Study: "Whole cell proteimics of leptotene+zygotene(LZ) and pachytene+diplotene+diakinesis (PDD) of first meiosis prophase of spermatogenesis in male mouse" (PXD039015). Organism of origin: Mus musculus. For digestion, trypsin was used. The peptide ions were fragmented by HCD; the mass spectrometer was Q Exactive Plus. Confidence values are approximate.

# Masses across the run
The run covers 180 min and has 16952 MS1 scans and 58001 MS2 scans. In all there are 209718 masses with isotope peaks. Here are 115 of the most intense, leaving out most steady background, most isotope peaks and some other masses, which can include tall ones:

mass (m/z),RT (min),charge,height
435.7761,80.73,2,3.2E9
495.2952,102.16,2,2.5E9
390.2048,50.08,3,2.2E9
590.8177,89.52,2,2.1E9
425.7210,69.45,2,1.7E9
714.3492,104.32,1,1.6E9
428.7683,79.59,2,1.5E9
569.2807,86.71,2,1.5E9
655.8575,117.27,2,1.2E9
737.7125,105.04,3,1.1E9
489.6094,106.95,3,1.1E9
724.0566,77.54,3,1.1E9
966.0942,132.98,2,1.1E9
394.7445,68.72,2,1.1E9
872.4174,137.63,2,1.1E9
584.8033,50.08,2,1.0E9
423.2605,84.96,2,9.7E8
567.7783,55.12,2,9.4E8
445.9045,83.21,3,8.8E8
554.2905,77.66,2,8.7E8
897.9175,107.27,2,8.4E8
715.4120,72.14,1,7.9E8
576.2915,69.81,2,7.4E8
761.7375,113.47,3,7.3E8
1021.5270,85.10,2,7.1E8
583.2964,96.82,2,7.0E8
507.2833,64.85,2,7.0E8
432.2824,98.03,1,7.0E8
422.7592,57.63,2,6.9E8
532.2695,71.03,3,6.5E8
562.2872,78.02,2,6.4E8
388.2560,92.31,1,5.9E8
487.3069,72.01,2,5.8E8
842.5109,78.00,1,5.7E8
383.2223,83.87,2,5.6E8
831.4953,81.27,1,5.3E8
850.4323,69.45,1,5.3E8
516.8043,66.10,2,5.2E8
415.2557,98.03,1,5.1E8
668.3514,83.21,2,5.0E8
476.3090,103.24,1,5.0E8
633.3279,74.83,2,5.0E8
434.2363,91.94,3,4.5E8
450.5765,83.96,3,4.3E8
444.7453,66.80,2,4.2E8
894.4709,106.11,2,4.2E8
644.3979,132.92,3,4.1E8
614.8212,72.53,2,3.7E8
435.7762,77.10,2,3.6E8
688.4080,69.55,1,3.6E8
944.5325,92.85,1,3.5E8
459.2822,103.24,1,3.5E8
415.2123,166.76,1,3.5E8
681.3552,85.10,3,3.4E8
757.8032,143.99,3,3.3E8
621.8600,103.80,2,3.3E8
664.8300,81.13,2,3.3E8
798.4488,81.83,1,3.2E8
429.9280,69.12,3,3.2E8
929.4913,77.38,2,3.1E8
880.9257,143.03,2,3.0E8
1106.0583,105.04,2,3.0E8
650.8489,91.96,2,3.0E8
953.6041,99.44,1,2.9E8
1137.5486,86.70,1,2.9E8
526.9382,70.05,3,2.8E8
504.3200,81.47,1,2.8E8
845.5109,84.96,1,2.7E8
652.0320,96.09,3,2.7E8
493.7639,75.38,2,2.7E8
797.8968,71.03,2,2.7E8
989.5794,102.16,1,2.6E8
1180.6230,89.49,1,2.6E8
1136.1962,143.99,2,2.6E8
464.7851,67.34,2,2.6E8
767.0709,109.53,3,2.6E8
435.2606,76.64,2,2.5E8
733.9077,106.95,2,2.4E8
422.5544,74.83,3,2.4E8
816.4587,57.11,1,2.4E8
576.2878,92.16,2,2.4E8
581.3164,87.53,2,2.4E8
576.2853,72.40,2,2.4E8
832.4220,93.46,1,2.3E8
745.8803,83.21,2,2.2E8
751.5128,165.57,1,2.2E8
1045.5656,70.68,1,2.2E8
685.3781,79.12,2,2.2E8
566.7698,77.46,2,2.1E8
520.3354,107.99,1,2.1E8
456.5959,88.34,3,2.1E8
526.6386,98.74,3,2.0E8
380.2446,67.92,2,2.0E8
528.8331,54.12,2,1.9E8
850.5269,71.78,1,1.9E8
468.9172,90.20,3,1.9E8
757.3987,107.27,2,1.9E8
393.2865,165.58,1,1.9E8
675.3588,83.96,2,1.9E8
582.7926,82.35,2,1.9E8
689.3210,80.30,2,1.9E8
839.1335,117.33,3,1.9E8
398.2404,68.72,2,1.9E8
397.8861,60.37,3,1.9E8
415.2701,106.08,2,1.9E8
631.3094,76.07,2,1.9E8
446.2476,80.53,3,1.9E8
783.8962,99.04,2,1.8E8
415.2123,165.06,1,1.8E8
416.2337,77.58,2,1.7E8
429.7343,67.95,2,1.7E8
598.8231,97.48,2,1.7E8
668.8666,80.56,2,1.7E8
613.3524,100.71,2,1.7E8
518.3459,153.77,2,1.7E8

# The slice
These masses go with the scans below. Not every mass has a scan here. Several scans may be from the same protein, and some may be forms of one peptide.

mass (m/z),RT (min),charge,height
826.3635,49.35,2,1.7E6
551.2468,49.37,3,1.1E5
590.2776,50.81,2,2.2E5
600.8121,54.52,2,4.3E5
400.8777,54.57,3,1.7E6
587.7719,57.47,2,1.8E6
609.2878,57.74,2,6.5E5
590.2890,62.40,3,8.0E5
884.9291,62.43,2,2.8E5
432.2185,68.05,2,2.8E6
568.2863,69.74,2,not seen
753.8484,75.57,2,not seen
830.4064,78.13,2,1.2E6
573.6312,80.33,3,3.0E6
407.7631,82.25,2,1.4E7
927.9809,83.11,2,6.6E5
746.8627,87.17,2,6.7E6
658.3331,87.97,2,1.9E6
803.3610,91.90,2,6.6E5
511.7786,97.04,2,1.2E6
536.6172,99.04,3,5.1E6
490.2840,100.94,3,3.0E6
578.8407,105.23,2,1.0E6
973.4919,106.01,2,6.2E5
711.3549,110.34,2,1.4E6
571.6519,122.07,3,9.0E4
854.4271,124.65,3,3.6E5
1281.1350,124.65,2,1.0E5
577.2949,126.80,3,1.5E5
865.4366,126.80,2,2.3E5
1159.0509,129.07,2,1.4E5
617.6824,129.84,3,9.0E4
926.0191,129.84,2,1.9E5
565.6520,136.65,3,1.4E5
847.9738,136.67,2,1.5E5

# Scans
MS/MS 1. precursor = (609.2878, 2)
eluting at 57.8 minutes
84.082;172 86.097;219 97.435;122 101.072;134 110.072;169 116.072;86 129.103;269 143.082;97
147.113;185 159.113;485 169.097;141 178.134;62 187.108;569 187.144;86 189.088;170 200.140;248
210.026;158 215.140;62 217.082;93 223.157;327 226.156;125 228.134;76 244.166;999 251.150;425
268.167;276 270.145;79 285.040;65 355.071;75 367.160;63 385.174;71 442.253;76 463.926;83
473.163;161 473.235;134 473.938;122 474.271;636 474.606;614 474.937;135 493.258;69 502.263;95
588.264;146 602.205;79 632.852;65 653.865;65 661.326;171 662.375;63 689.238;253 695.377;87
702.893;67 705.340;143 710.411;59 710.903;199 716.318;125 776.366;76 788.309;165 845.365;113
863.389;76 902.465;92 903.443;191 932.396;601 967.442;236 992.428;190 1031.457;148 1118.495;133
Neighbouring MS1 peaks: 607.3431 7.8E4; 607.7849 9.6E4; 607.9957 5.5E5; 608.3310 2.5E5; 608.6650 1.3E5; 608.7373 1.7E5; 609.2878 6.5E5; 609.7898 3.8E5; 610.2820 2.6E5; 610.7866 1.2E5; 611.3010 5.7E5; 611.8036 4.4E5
Matched peaks: y1 +K (147.113); y2 +P (244.166); y5 +GGD (473.235); y6 +D (588.264); y7 +Q (716.318); y8 +E (845.365); y9 +S (932.396); y10 +V (1031.457); y11 +S (1118.495); b2 +VS (187.108); y1-H2O (129.103); y2-H2O (226.156); b2-H2O (169.097); b3-H2O (268.167); a2 (159.113); imm K-NH3 (84.082); imm Q (101.072)
Candidates, best first:
#1 VSVSEQDGGDPK - 99%
Protein: SUN domain-containing ossification factor (Suco, Q8C341)

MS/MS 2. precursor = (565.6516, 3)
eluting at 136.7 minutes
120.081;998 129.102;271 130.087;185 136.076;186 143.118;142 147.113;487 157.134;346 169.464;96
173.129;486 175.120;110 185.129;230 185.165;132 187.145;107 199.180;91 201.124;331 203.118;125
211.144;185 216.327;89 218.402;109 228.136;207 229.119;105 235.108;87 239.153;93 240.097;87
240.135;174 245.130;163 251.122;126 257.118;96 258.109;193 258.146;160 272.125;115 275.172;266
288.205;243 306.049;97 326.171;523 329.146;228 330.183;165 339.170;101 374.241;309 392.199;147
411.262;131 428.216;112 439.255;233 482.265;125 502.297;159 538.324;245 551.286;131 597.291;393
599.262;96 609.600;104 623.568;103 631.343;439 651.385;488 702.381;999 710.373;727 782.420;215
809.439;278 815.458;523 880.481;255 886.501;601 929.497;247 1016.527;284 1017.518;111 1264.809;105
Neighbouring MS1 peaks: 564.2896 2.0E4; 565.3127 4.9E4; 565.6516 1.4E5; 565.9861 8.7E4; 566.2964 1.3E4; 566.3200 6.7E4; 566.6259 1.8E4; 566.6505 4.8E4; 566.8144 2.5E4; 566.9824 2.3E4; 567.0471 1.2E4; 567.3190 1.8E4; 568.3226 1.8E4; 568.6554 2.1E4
Matched peaks: y1 +K (147.113); y2 +Q (275.172); y3 +V (374.241); y4 +Q (502.297); y5 +E (631.343); y6 +A (702.381); y7 +L (815.458); y8 +A (886.501); b3 +VGD (272.125); b5 +PL (482.265); b6 +D (597.291); b7 +L (710.373); b8 +V (809.439); b9 +A (880.481); y1-NH3 (130.087); y2-NH3 (258.146); a2 (129.102); internal AL-CO (157.134); internal AL (185.129); internal LD-CO (201.124); internal PL (211.144); internal QV (228.136); internal LD (229.119); internal EQ-H2O (240.097); internal EQ (258.109); internal DPL (326.171); internal AEQ (329.146); internal AEQV (428.216); internal PLDL (439.255); internal PLDLV (538.324)
Candidates, best first:
#1 VGDPLDLVALAEQVQK - 99%
Protein: Uncharacterized protein C1orf50 homolog (Q5EBG8)

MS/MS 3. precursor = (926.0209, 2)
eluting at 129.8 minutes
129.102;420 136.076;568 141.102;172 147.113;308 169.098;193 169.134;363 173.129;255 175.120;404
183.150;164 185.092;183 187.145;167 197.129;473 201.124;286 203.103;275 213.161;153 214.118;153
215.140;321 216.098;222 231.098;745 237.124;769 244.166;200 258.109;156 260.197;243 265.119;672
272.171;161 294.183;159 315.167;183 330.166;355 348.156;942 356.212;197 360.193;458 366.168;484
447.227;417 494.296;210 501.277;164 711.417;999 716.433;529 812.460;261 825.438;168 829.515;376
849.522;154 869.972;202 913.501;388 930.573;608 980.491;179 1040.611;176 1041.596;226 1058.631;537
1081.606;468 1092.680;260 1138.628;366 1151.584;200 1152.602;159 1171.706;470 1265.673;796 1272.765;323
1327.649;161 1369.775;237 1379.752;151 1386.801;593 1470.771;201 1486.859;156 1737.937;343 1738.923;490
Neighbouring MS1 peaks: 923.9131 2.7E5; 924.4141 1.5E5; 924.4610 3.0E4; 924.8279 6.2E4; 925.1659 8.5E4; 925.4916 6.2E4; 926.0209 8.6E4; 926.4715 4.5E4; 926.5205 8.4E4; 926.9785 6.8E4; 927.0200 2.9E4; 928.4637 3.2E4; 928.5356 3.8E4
Matched peaks: y1 +K (147.113); y2 +L (260.197); y6 (716.433); y7 +L (829.515); y8 +T (930.573); y9 +Q (1058.631); y10 +L (1171.706); y11 +T (1272.765); y12 +N (1386.801); b2 +TY (265.119); b3 +T (366.168); y1-H2O (129.102); y9-H2O (1040.611); y9-NH3 (1041.596); y12-NH3 (1369.775); b3-H2O (348.156); b4-H2O (447.227); a2 (237.124); internal TVN (315.167); imm Y (136.076)
Candidates, best first:
#1 TYTVNTLQTLTNQLLK - 99%
Protein: Conserved oligomeric Golgi complex subunit 3 (Cog3, Q8CI04)

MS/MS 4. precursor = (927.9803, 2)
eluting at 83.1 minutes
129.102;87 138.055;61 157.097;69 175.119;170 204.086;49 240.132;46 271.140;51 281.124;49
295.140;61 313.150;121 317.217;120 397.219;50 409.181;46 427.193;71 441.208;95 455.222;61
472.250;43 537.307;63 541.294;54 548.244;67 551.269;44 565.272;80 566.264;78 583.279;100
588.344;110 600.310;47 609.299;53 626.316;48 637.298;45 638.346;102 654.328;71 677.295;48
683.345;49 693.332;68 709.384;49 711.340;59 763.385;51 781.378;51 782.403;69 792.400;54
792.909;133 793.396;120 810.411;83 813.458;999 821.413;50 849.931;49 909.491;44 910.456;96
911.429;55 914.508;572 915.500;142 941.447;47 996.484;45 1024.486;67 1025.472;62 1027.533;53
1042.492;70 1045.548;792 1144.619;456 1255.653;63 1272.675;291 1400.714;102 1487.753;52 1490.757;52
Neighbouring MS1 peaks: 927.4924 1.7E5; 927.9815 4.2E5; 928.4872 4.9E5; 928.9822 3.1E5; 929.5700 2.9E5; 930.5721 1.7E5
Matched peaks: -
Candidates, best first: none found

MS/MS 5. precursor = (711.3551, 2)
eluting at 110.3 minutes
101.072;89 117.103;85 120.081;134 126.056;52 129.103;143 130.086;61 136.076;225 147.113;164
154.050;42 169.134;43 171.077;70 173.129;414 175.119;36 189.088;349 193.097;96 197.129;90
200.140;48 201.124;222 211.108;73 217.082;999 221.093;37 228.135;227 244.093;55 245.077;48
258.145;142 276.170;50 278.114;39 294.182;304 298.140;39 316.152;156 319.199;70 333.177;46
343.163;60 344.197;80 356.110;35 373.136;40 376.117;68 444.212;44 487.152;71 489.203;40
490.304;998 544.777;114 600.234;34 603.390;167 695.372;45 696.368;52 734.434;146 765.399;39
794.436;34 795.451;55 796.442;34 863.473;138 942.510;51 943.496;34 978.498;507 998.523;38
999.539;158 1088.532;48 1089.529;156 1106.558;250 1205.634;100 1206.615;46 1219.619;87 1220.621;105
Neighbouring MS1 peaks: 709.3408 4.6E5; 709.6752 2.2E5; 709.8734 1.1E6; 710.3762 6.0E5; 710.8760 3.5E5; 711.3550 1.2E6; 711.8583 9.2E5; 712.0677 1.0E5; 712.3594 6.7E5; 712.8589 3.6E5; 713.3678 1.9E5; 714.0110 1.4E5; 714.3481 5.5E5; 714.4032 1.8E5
Matched peaks: y1 +K (147.113); y2 +F (294.182); y4 +PV (490.304); y5 +L (603.390); y6 +M (734.434); y7 +E (863.473); y8 +D (978.498); y9 +Q (1106.558); y10 +V (1205.634); b2 +SE (217.082); b3 +V (316.152); b4 +Q (444.212); y1-H2O (129.103); y1-NH3 (130.086); y2-H2O (276.170); y9-NH3 (1089.529); y9-H2O^2+ (544.777); b3-H2O (298.140); a2 (189.088); internal PV-CO (169.134); internal PV (197.129); internal VQ-CO (200.140); internal VQ (228.135); internal QD (244.093); internal DE (245.077); internal VQD (343.163); internal PVF (344.197); internal QDE (373.136); internal DEM (376.117); internal DEML (489.203); imm Q (101.072); imm F (120.081)
Candidates, best first:
#1 SEVQDEMLPVFK - 99%
Protein: HEAT repeat-containing protein 1 (Heatr1, G3X9B1)

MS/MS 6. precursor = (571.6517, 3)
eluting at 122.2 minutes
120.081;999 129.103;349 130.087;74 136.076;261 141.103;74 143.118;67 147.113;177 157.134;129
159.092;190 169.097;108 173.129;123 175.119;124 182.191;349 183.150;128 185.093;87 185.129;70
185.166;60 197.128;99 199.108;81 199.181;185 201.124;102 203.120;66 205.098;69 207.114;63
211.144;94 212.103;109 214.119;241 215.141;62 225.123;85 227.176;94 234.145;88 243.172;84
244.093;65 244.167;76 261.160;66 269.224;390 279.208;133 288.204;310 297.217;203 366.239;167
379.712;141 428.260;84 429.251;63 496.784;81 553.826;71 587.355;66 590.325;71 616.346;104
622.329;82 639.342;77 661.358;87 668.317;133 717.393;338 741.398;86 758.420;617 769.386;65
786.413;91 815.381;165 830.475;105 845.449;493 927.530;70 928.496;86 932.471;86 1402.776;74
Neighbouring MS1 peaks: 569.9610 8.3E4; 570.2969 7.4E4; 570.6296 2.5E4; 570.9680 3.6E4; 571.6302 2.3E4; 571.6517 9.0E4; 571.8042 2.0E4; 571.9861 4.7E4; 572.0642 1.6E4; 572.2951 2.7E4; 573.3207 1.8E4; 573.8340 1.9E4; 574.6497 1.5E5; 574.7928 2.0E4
Matched peaks: y1 +R (175.119); y2 +L (288.204); y5 +NVD (616.346); y6 +T (717.393); y7 +I (830.475); y8 +P (927.530); b2 +NP (212.103); b6 (639.342); b7 +F (786.413); b7-NH3 (769.386); a7 (758.420); imm F (120.081)
Candidates, best first:
#1 NPTIVNFPITNVDLR - 99%
Protein: Ubiquitin carboxyl-terminal hydrolase 39 (Usp39, Q3TIX9)

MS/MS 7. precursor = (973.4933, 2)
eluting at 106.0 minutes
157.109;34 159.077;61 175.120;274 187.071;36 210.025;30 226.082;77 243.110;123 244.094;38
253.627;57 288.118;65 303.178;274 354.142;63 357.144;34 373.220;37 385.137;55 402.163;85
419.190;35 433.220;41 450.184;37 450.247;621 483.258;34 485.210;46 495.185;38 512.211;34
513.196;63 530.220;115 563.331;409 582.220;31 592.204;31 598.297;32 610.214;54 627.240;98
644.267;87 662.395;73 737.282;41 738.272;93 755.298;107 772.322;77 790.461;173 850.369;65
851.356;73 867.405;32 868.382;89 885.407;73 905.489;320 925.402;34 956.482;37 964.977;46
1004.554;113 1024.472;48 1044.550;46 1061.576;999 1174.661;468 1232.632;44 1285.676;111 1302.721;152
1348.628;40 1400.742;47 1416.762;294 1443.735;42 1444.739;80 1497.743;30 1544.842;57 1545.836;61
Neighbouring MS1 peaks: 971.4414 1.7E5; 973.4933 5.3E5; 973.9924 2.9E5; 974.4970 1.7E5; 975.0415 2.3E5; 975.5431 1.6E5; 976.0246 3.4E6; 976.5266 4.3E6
Matched peaks: y1 +R (175.120); y2 +Q (303.178); y3 +F (450.247); y4 +I (563.331); y5 +V (662.395); y6 +Q (790.461); y7 +D (905.489); y8 +V (1004.554); y9 +G (1061.576); y10 +L (1174.661); y11 +Q (1302.721); y12 +N (1416.762); b2 +TG (159.077); b3 +E (288.118); b4 +N (402.163); b5 +Q (530.220); b6 +N (644.267); b7 +Q (772.322); b8 +L (885.407); y1-H2O (157.109); y3-NH3 (433.220); y9-NH3 (1044.550); b4-NH3 (385.137); b5-H2O (512.211); b5-NH3 (513.196); b6-NH3 (627.240); b7-NH3 (755.298); b8-H2O (867.405); b8-NH3 (868.382); b9-NH3 (925.402); b10-NH3 (1024.472); p-NH3^2+ (964.977); internal GE (187.071); internal EN-H2O (226.082); internal NQ (243.110); internal EN (244.094); internal NQNQ (485.210)
Candidates, best first:
#1 TGENQNQLGVDQVIFQR - 99%
Protein: Fanconi anemia group D2 protein homolog (Fancd2, Q80V62)

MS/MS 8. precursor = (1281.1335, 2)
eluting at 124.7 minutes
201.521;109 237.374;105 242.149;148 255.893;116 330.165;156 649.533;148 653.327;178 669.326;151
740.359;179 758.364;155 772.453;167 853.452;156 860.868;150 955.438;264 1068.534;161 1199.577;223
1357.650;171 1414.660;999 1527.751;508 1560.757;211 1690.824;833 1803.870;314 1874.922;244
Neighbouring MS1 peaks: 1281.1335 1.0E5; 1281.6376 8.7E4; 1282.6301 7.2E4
Matched peaks: y5 (653.327); y8 +SSQ (955.438); y9 +L (1068.534); y10 +M (1199.577); y12 +SA (1357.650); y13 +G (1414.660); y14 +I (1527.751); y15 +Y (1690.824); y16 +L (1803.870); y17 +A (1874.922); b3 +SEL (330.165); b7 (758.364); b6-H2O (669.326); b7-H2O (740.359); b8-H2O (853.452); internal LQ (242.149)
Candidates, best first:
#1 SELQTQALYIGSAMLSSQNTQYK - 99%
Protein: HEAT repeat-containing protein 1 (Heatr1, G3X9B1)

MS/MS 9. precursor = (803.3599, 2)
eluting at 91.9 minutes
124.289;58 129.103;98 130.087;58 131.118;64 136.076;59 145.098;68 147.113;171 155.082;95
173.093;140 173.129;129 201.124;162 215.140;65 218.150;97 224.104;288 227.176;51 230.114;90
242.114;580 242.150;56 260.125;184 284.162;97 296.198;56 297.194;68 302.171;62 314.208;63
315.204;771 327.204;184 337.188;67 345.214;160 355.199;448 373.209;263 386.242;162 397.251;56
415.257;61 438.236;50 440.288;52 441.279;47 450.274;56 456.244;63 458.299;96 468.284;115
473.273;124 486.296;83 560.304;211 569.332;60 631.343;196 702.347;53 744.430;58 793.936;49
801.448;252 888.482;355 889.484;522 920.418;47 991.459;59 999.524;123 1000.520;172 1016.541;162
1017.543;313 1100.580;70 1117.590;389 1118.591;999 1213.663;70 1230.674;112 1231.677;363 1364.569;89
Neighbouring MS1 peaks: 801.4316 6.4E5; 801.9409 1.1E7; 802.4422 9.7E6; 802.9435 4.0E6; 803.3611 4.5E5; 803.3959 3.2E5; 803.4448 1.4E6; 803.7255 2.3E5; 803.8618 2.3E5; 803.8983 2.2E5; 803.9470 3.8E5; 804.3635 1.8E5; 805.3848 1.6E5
Matched peaks: y1 +K (147.113); y6 (702.347); y8 +SM (920.418); y9 +A (991.459); y12 +DEE (1364.569); b2 +LQ (242.150); y1-H2O (129.103); y1-NH3 (130.087); imm Y (136.076)
Candidates, best first:
#1 LQDEEASMGTFYSK - 90%
Protein: Fanconi anemia group D2 protein homolog (Fancd2, Q80V62)
Probably co-isolated: ATSLLTQSGLASSAPAK (2+), giving b2 (173.093); y2 (218.150); b3 (260.125); y3 (315.204); b4 (373.209); y4 (386.242); y5 (473.273); b5 (486.296); y6 (560.304); y7 (631.343); y8 (744.430); y9 (801.448); y10 (888.482); y11 (1016.541); y12 (1117.590); y13 (1230.674)

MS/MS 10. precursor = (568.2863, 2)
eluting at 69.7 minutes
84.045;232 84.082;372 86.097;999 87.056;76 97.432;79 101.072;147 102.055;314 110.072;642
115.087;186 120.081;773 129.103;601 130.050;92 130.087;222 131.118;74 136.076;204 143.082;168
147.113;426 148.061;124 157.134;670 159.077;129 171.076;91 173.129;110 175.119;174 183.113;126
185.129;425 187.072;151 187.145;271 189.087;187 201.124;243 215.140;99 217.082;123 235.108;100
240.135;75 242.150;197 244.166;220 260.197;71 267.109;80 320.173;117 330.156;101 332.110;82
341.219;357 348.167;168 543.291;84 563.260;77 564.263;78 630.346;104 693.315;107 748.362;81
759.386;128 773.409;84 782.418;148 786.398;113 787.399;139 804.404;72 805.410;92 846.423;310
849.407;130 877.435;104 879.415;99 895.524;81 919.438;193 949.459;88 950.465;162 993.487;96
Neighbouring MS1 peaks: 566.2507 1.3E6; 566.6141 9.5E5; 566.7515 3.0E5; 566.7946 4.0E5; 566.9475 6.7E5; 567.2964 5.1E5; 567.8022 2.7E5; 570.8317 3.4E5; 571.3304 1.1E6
Matched peaks: y1 +K (147.113); y2 +P (244.166); y3 +P (341.219); y6 +TTS (630.346); y7 +E (759.386); y8 +S (846.423); y9 +F (993.487); b2 +AA (143.082); y1-H2O (129.103); y1-NH3 (130.087); a2 (115.087); imm E-H2O (84.045); imm K-NH3 (84.082); imm E (102.055); imm F (120.081)
Candidates, best first:
#1 AAFSETTSPPK - 99%
Protein: Origin recognition complex subunit 1 (Orc1, Q9Z1N2)

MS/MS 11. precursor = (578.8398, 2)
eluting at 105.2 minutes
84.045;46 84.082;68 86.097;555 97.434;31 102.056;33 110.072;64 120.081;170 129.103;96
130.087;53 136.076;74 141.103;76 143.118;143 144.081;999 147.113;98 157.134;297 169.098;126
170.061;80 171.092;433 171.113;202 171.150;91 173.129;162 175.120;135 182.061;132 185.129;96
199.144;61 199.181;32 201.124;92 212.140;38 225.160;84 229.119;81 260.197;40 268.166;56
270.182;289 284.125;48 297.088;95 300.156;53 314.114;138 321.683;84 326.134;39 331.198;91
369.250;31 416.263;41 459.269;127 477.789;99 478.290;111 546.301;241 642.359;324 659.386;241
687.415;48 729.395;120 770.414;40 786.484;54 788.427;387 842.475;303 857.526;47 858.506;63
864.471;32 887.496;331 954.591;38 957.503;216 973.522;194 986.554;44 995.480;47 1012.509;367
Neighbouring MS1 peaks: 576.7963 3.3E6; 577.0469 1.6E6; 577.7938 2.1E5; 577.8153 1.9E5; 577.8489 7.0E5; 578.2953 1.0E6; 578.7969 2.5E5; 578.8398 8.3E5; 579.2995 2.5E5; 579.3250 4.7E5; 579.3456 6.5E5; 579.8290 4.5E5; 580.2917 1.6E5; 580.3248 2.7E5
Matched peaks: y1 +R (175.120); y4 +GLN (459.269); y5 +S (546.301); y6 +L (659.386); y7 +E (788.427); y8 +V (887.496); b2 +GL (171.113); b3 +V (270.182); b4 +V (369.250); y6-NH3 (642.359); y6-NH3^2+ (321.683); y7-H2O (770.414); a2 (143.118); imm E-H2O (84.045); imm L/I (86.097); imm E (102.056)
Candidates, best first:
#1 GLVVELSGLNR - 99%
Protein: Break repair meiotic recombinase recruitment factor 1 (Brme1, Q6DIA7)

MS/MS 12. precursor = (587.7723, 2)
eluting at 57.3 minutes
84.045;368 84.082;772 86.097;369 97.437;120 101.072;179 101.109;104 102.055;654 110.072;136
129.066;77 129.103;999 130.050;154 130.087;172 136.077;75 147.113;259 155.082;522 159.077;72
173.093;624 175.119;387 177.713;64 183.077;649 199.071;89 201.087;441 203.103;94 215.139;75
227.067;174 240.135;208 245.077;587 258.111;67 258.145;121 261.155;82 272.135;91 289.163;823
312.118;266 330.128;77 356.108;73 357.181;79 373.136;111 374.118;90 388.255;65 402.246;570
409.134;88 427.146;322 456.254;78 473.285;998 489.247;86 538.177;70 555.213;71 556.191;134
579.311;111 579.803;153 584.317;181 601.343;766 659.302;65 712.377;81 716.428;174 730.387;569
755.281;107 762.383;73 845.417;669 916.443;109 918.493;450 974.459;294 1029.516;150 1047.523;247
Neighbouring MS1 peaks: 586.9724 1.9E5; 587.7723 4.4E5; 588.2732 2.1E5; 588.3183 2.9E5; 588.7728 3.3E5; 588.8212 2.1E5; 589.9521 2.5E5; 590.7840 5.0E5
Matched peaks: y1 +R (175.119); y2 +N (289.163); y3 +I (402.246); y4 +A (473.285); y5 +Q (601.343); y6 +E (730.387); y7 +D (845.417); y8 +E (974.459); b2 +EA (201.087); b3 +E (330.128); y2-NH3 (272.135); y4-NH3 (456.254); y5-NH3 (584.317); y6-H2O (712.377); y6-NH3^2+ (357.181); b2-H2O (183.077); b3-H2O (312.118); b4-H2O (427.146); b5-H2O (556.191); b7-H2O (755.281); a1 (102.055); a2 (173.093); internal ED-H2O (227.067); internal ED (245.077); internal EQ (258.111); internal EDE-H2O (356.108); internal DEQ (373.136); internal EDE (374.118); imm E-H2O (84.045); imm L/I (86.097); imm Q (101.072)
Candidates, best first:
#1 EAEDEQAINR - 99%
Protein: HEAT repeat-containing protein 1 (Heatr1, G3X9B1)

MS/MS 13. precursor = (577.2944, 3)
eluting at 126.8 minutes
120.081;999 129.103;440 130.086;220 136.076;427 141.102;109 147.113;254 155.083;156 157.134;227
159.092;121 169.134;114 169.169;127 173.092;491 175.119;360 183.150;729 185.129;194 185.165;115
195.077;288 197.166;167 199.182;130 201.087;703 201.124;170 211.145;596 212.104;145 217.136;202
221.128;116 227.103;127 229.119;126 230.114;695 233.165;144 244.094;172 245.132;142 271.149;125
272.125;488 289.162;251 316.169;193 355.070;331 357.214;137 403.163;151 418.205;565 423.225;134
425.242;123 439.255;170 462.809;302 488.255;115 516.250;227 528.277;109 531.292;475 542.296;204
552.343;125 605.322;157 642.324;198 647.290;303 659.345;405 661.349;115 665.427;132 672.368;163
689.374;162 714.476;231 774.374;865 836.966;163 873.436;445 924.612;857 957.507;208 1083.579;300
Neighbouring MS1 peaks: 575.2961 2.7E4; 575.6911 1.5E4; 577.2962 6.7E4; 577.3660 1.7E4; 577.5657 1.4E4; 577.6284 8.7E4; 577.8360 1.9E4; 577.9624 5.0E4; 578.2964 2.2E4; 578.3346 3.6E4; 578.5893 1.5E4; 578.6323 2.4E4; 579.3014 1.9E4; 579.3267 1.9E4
Matched peaks: y1 +R (175.119); y2 +N (289.162); y3 +E (418.205); y4 +L (531.292); y5 +Q (659.345); y6 +D (774.374); y7 +V (873.436); y9 +PL (1083.579); y9^2+ (542.296); b2 +AE (201.087); b3 +A (272.125); b5 +LM (516.250); b6 +M (647.290); y5-NH3 (642.324); a2 (173.092); a5 (488.255); internal ALM (316.169); internal PLVD (425.242)
Candidates, best first:
#1 AEALMMPLVDQLENR - 99%
Protein: HEAT repeat-containing protein 1 (Heatr1, G3X9B1)

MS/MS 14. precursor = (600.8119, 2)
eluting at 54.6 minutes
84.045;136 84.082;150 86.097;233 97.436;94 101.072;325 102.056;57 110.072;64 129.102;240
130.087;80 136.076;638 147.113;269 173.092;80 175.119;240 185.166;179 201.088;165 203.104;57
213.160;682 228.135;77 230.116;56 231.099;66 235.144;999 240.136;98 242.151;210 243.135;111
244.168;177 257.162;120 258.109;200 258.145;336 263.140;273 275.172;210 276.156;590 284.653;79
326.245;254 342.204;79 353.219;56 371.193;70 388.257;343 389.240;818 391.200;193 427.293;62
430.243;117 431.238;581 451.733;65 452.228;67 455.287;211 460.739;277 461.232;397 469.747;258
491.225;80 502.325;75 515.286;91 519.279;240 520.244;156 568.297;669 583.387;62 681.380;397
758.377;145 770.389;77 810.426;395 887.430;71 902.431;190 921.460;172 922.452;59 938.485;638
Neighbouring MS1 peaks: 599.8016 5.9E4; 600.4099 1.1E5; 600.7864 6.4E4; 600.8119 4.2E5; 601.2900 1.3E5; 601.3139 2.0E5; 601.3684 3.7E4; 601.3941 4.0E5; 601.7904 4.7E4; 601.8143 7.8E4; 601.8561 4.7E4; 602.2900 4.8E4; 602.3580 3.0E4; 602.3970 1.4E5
Matched peaks: y1 +R (175.119); y4 +GAQ (431.238); y5 +H (568.297); y5^2+ (284.653); y6 +L (681.380); y7 +E (810.426); y8 +Q (938.485); y8^2+ (469.747); y9^2+ +V (519.279); b2 +YV (263.140); b3 +Q (391.200); b4 +E (520.244); b6 +LH (770.389); y8-NH3 (921.460); y8-H2O^2+ (460.739); y8-NH3^2+ (461.232); a2 (235.144); internal VQ (228.135); internal QE-CO (230.116); internal EL (243.135); internal QE (258.109); internal QEL (371.193); imm E-H2O (84.045); imm L/I (86.097); imm Q (101.072); imm E (102.056); imm H (110.072); imm Y (136.076)
Candidates, best first:
#1 YVQELHGAQR - 99%
Protein: HEAT repeat-containing protein 1 (Heatr1, G3X9B1)

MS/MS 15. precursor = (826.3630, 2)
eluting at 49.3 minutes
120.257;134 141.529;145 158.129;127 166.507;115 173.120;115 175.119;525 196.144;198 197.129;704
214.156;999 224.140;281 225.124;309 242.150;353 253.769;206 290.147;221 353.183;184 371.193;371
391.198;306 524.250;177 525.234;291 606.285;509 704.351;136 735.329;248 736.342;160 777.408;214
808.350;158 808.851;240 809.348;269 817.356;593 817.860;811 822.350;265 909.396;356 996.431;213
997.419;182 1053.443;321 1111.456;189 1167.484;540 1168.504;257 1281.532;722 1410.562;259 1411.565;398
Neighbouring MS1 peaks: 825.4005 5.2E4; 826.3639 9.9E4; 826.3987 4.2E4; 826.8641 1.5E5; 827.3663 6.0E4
Matched peaks: y1 +R (175.119); y2 +D (290.147); y3 +T (391.198); y5 +SQ (606.285); y6 +E (735.329); y7 +S (822.350); y8 +S (909.396); y9 +S (996.431); y10 +G (1053.443); y12 +GG (1167.484); y13 +N (1281.532); y14 +E (1410.562); b2 +QL (242.150); b3 +E (371.193); b2-H2O (224.140); b2-NH3 (225.124); b3-H2O (353.183); b5-H2O (524.250); b5-NH3 (525.234); a2 (214.156); p-H2O^2+ (817.356); p-NH3^2+ (817.860); y14 M+1 (1411.565)
Candidates, best first:
#1 QLENGGGSSSESQTDR - 99%
Protein: Nuclear pore complex protein Nup50 (Nup50, Q9JIH2)

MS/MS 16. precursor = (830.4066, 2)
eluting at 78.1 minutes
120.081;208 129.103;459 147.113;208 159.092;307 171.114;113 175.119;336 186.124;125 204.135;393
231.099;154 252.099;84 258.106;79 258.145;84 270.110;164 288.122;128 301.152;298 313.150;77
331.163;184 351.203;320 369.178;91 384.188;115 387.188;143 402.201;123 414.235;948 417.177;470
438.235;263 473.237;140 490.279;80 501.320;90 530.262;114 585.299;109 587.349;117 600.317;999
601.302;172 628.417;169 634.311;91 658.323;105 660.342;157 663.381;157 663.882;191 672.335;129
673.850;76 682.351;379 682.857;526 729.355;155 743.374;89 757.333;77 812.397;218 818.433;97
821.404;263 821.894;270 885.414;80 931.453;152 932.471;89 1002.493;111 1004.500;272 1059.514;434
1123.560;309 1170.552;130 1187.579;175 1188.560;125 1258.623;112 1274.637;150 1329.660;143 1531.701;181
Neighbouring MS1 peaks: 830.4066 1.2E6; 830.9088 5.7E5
Matched peaks: y1 +K (147.113); y2 +G (204.135); y3 +F (351.203); y4 +S (438.235); y5 +F (585.299); y6 +S (672.335); y7 +A (743.374); y9 +TS (931.453); y10 +A (1002.493); y11 +G (1059.514); y11^2+ (530.262); y12 +Q (1187.579); y13 +A (1258.623); y14 +A (1329.660); y16 +SD (1531.701); b3 +KSD (331.163); b4 +A (402.201); b5 +A (473.237); b6 +Q (601.302); b7 +G (658.323); b8 +A (729.355); y1-H2O (129.103); y2-H2O (186.124); y12-NH3 (1170.552); b3-H2O (313.150); b4-H2O (384.188); b9-H2O (812.397); p-H2O^2+ (821.404); p-NH3^2+ (821.894); imm F (120.081)
Candidates, best first:
#1 KSDAAQGATSASFSFGK - 99%
Protein: Nuclear pore complex protein Nup50 (Nup50, Q9JIH2)

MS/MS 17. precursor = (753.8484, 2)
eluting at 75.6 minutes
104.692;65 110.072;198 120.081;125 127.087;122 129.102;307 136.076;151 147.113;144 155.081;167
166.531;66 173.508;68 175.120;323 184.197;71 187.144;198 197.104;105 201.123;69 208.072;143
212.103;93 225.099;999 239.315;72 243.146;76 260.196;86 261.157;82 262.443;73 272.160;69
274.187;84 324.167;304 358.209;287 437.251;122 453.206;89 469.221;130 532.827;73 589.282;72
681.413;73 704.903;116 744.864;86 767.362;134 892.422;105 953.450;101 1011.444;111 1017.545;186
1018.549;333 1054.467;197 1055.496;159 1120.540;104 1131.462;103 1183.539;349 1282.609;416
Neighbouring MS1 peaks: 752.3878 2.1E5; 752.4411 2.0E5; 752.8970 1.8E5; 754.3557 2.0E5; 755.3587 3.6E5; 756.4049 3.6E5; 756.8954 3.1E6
Matched peaks: y1 +R (175.120); y6 (767.362); y7 +W (953.450); y9 +ET (1183.539); y10 +V (1282.609); b2 +SH (225.099); b3 +V (324.167); b4 +E (453.206); a2 (197.104); imm H (110.072); imm Y (136.076)
Candidates, best first:
#1 SHVETWAQETYR - 90%
Protein: Break repair meiotic recombinase recruitment factor 1 (Brme1, Q6DIA7)

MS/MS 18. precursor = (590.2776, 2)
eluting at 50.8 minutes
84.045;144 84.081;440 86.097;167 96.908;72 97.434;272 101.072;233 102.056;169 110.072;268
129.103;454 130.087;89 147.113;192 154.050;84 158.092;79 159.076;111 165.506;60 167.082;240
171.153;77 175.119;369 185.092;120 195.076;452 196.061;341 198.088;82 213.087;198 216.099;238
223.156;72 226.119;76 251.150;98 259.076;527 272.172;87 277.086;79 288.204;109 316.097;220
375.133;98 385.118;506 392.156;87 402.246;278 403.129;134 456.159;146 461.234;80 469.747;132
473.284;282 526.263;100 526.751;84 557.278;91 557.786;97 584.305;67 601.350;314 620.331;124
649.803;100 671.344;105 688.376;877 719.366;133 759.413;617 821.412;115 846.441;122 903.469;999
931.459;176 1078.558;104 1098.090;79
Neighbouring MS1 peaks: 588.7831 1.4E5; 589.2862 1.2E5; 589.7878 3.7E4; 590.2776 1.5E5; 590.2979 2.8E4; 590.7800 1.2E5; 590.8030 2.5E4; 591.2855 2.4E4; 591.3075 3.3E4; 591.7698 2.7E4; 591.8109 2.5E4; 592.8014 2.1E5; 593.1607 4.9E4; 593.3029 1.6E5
Matched peaks: y1 +R (175.119); y2 +I (288.204); y3 +N (402.246); y4 +A (473.284); y5 +Q (601.350); y6 +S (688.376); y7 +A (759.413); y8 +S (846.441); y9 +G (903.469); b2 +EM[Oxidation] (277.086); y1-NH3 (158.092); y6-NH3 (671.344); b2-CH4SO (213.087); b2-H2O (259.076); b3-H2O (316.097); b4-H2O (403.129); a1 (102.056); internal SA (159.076); internal SQ-H2O (198.088); internal SQ (216.099); imm E-H2O (84.045); imm L/I (86.097); imm Q (101.072)
Candidates, best first:
#1 EM[Oxidation]GSASQANIR - 99%
Protein: HEAT repeat-containing protein 1 (Heatr1, G3X9B1)

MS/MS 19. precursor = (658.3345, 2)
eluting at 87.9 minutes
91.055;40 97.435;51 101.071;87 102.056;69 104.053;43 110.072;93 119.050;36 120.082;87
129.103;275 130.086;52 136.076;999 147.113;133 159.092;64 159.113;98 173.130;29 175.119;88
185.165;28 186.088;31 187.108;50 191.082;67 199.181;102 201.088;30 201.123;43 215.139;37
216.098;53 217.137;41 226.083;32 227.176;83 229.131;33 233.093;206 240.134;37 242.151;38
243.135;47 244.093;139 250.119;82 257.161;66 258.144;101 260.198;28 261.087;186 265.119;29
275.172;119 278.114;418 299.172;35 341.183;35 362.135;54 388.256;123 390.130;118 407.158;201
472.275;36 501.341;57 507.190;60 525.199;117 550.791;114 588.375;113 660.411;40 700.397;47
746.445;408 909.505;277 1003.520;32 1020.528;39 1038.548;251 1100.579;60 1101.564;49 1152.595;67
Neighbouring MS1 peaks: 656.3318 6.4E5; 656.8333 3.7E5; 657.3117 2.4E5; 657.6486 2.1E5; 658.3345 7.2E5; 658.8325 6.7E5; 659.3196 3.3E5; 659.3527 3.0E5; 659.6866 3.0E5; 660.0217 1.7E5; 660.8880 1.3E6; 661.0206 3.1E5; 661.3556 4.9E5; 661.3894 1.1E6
Matched peaks: y1 +K (147.113); y2 +Q (275.172); y3 +L (388.256); y4 +L (501.341); y5 +S (588.375); y7 +SA (746.445); y8 +Y (909.505); y9 +E (1038.548); y10 +N (1152.595); b2 +YN (278.114); b3 +E (407.158); y1-H2O (129.103); y1-NH3 (130.086); y2-H2O (257.161); y2-NH3 (258.144); b2-NH3 (261.087); b3-NH3 (390.130); a2 (250.119); internal SL-CO (173.130); internal LL-CO (199.181); internal SL (201.123); internal NE-CO (216.098); internal NE-H2O (226.083); internal LL (227.176); internal LQ (242.151); internal NE (244.093); imm Q (101.071); imm E (102.056); imm Y (136.076)
Candidates, best first:
#1 YNEYSASLLQK - 99%
Protein: HEAT repeat-containing protein 1 (Heatr1, G3X9B1)

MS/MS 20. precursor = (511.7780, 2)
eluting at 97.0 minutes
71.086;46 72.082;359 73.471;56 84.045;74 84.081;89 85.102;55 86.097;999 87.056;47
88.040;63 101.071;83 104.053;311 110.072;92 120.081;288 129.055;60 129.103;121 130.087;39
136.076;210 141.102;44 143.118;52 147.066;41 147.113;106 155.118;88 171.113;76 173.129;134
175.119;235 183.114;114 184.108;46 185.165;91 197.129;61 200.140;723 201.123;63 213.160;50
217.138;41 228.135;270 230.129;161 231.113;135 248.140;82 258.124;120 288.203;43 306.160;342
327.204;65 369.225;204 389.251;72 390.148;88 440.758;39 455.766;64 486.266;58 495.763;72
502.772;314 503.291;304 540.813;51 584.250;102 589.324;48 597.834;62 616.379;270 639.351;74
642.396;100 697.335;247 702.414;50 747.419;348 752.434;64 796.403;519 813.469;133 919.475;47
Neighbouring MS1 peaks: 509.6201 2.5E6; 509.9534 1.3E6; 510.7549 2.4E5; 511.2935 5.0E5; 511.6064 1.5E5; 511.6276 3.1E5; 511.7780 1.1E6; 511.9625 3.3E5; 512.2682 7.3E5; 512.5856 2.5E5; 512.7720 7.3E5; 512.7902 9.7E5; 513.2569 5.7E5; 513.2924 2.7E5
Matched peaks: y1 +R (175.119); y2 +L (288.203); y3 +T (389.251); y4 +N (503.291); y5 +L (616.379); y6 +M (747.419); y4-NH3 (486.266); b2-H2O (258.124); b3-NH3 (390.148); a1 (101.071); a2 (248.140); p-H2O^2+ (502.772); imm Q-NH3 (84.045); imm L/I (86.097); imm N (87.056); imm M (104.053); imm F (120.081)
Candidates, best first:
#1 QFMLNTLR - 99%
Protein: Hyaluronidase-2 (Hyal2, O35632)
Probably co-isolated: NIVLYDMR (2+), giving b2 (228.135); y2 (306.160); b3 (327.204); y4 (584.250); y5 (697.335); y6 (796.403)

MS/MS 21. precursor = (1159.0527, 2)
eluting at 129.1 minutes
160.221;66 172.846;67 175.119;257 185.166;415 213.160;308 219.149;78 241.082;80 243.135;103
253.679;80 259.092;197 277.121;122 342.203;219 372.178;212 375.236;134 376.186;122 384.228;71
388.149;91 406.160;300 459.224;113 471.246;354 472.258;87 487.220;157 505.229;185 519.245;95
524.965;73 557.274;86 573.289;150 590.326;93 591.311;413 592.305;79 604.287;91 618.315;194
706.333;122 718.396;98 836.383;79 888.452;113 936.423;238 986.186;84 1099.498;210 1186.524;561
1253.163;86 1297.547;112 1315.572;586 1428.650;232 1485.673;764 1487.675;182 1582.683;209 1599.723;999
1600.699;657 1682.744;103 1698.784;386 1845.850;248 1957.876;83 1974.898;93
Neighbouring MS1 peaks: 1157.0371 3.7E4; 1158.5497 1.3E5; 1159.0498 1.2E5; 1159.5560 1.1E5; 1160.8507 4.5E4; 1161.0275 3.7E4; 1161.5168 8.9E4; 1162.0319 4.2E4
Matched peaks: y1 +R (175.119); y3 +SL (375.236); y5 +SE (591.311); y6 +D (706.333); y8 +TE (936.423); y9 +Y (1099.498); y10 +S (1186.524); y11 +E (1315.572); y12 +L (1428.650); y13 +G (1485.673); y14 +N (1599.723); y15 +V (1698.784); y16 +F (1845.850); y17 +E (1974.898); b2 +VI (213.160); b3 +E (342.203); b4 +E (471.246); b5 +F (618.315); b8 +VNG (888.452); y11-H2O (1297.547); y14-NH3 (1582.683); y17-NH3 (1957.876); a2 (185.166); internal EE-H2O (241.082); internal IE (243.135); internal EE (259.092); internal EF (277.121); internal IEE (372.178); internal EFV (376.186); internal VNGL (384.228); internal EEF-H2O (388.149); internal EEF (406.160); internal EEFV (505.229); internal IEEF (519.245)
Candidates, best first:
#1 VIEEFVNGLESYTEDSESLR with an M+1 precursor - 99%
Protein: Fanconi anemia group D2 protein homolog (Fancd2, Q80V62)

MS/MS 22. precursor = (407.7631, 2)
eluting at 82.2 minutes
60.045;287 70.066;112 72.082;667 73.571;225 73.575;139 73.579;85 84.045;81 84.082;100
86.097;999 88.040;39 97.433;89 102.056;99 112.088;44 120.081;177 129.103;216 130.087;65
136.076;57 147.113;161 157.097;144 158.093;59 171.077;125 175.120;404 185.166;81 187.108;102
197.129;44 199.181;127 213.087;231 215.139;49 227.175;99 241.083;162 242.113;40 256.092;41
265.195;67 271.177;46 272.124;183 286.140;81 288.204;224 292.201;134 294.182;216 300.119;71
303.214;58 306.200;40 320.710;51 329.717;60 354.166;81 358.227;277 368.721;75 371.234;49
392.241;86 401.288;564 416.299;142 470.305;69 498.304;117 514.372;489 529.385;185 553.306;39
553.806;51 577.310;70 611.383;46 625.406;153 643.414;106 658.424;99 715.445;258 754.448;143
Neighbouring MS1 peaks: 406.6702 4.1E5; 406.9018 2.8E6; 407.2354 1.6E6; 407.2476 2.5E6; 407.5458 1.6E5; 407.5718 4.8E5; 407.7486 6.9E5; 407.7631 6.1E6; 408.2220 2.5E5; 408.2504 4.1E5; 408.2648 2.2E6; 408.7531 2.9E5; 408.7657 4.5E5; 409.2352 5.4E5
Matched peaks: y1 +R (175.120); y2 +L (288.204); y3 +L (401.288); y4 +K (529.385); y4^2+ (265.195); y5 +E (658.424); y5^2+ (329.717); b2 +GV (157.097); b3 +E (286.140); y1-NH3 (158.093); y2-NH3 (271.177); a2 (129.103); imm V (72.082); imm E-H2O (84.045); imm K-NH3 (84.082); imm L/I (86.097); imm E (102.056); imm R-NH3 (112.088)
Candidates, best first:
#1 GVEKLLR - 95%
Protein: Fanconi anemia group D2 protein homolog (Fancd2, Q80V62)

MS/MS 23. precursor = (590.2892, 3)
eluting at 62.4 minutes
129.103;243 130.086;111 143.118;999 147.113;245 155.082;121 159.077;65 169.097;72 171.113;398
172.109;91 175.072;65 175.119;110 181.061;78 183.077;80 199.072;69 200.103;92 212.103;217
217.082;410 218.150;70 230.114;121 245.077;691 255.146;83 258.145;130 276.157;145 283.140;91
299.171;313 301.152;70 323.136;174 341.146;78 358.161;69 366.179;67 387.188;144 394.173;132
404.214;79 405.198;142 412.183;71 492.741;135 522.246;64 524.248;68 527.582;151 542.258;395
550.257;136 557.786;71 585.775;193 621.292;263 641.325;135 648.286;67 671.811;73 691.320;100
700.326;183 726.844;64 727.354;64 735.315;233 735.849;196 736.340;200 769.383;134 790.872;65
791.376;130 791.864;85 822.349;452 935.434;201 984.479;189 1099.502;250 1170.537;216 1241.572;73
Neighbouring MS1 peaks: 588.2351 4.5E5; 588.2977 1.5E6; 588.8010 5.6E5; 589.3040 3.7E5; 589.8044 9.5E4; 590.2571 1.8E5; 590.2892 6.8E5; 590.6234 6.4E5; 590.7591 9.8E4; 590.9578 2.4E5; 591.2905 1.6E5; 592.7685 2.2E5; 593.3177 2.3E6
Matched peaks: y1 +K (147.113); y2 +E (276.157); y3 +E (405.198); y4 +H (542.258); y5 +V (641.325); y6 +Q (769.383); y8 +SQ (984.479); y8^2+ (492.741); y9 +D (1099.502); y9^2+ (550.257); y10 +A (1170.537); y10^2+ (585.775); y11 +A (1241.572); y11^2+ (621.292); y12^2+ +T (671.811); y13^2+ +G (700.326); y14^2+ +A (735.849); b2 +GL (171.113); b3 +Q (299.171); y1-H2O (129.103); y1-NH3 (130.086); y2-H2O (258.145); y3-H2O (387.188); y4-H2O (524.248); y13-H2O^2+ (691.320); y14-H2O^2+ (726.844); y15-H2O^2+ (790.872); a2 (143.118); internal GT (159.077); internal QA-CO (172.109); internal QA (200.103); internal AGT-H2O (212.103); internal AGT (230.114); internal AGTA (301.152); internal VHE (366.179)
Candidates, best first:
#1 GLQAGTAADSQQVHEEK - 99%
Protein: Fanconi anemia group D2 protein homolog (Fancd2, Q80V62)

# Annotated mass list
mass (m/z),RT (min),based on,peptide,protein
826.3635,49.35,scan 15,QLENGGGSSSESQTDR,Nup50
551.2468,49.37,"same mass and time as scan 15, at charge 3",QLENGGGSSSESQTDR,Nup50
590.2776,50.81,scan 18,EM[Oxidation]GSASQANIR,Heatr1
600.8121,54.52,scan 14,YVQELHGAQR,Heatr1
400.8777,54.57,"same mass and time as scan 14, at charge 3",YVQELHGAQR,Heatr1
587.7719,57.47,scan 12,EAEDEQAINR,Heatr1
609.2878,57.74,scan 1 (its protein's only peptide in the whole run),VSVSEQDGGDPK,Suco (rests on one peptide)
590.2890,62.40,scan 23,GLQAGTAADSQQVHEEK,Fancd2
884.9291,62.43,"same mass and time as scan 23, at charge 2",GLQAGTAADSQQVHEEK,Fancd2
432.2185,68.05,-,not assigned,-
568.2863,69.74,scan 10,AAFSETTSPPK,Orc1
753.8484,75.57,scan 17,SHVETWAQETYR,Brme1
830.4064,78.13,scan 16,KSDAAQGATSASFSFGK,Nup50
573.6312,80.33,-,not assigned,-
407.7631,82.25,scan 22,GVEKLLR,Fancd2
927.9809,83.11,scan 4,not assigned,-
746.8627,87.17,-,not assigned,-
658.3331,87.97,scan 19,YNEYSASLLQK,Heatr1
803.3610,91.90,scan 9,LQDEEASMGTFYSK,Fancd2
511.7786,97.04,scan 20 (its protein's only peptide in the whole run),QFMLNTLR,Hyal2 (rests on one peptide)
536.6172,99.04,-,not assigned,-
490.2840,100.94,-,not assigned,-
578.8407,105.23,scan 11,GLVVELSGLNR,Brme1
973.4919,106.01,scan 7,TGENQNQLGVDQVIFQR,Fancd2
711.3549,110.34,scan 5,SEVQDEMLPVFK,Heatr1
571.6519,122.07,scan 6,NPTIVNFPITNVDLR,Usp39
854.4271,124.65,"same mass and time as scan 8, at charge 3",SELQTQALYIGSAMLSSQNTQYK,Heatr1
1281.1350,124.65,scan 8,SELQTQALYIGSAMLSSQNTQYK,Heatr1
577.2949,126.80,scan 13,AEALMMPLVDQLENR,Heatr1
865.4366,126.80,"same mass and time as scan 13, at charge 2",AEALMMPLVDQLENR,Heatr1
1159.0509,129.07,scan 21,VIEEFVNGLESYTEDSESLR with an M+1 precursor,Fancd2
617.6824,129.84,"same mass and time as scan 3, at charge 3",TYTVNTLQTLTNQLLK,Cog3
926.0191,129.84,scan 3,TYTVNTLQTLTNQLLK,Cog3
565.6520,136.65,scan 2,VGDPLDLVALAEQVQK,Uncharacterized protein C1orf50 homolog (Q5EBG8)
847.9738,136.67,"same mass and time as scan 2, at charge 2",VGDPLDLVALAEQVQK,Uncharacterized protein C1orf50 homolog (Q5EBG8)

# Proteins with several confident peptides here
- Scans 5, 8, 12, 13, 14, 18 and 19: 7 peptides of HEAT repeat-containing protein 1 (Heatr1, G3X9B1). These scans cover residues 771-780, 887-909, 1067-1077, 1489-1500, 1657-1666, 1794-1804 and 2015-2029 of its 2143 residues.
- Scans 7, 9, 21, 22 and 23: 5 peptides of Fanconi anemia group D2 protein homolog (Fancd2, Q80V62). These scans cover residues 59-75, 90-109, 118-131, 396-402 and 1246-1262 of its 1450 residues.
- Scans 11 and 17: 2 peptides of Break repair meiotic recombinase recruitment factor 1 (Brme1, Q6DIA7). These scans cover residues 529-540 and 550-560 of its 600 residues.
- Scans 15 and 16: 2 peptides of Nuclear pore complex protein Nup50 (Nup50, Q9JIH2). These scans cover residues 199-214 and 257-273 of its 466 residues.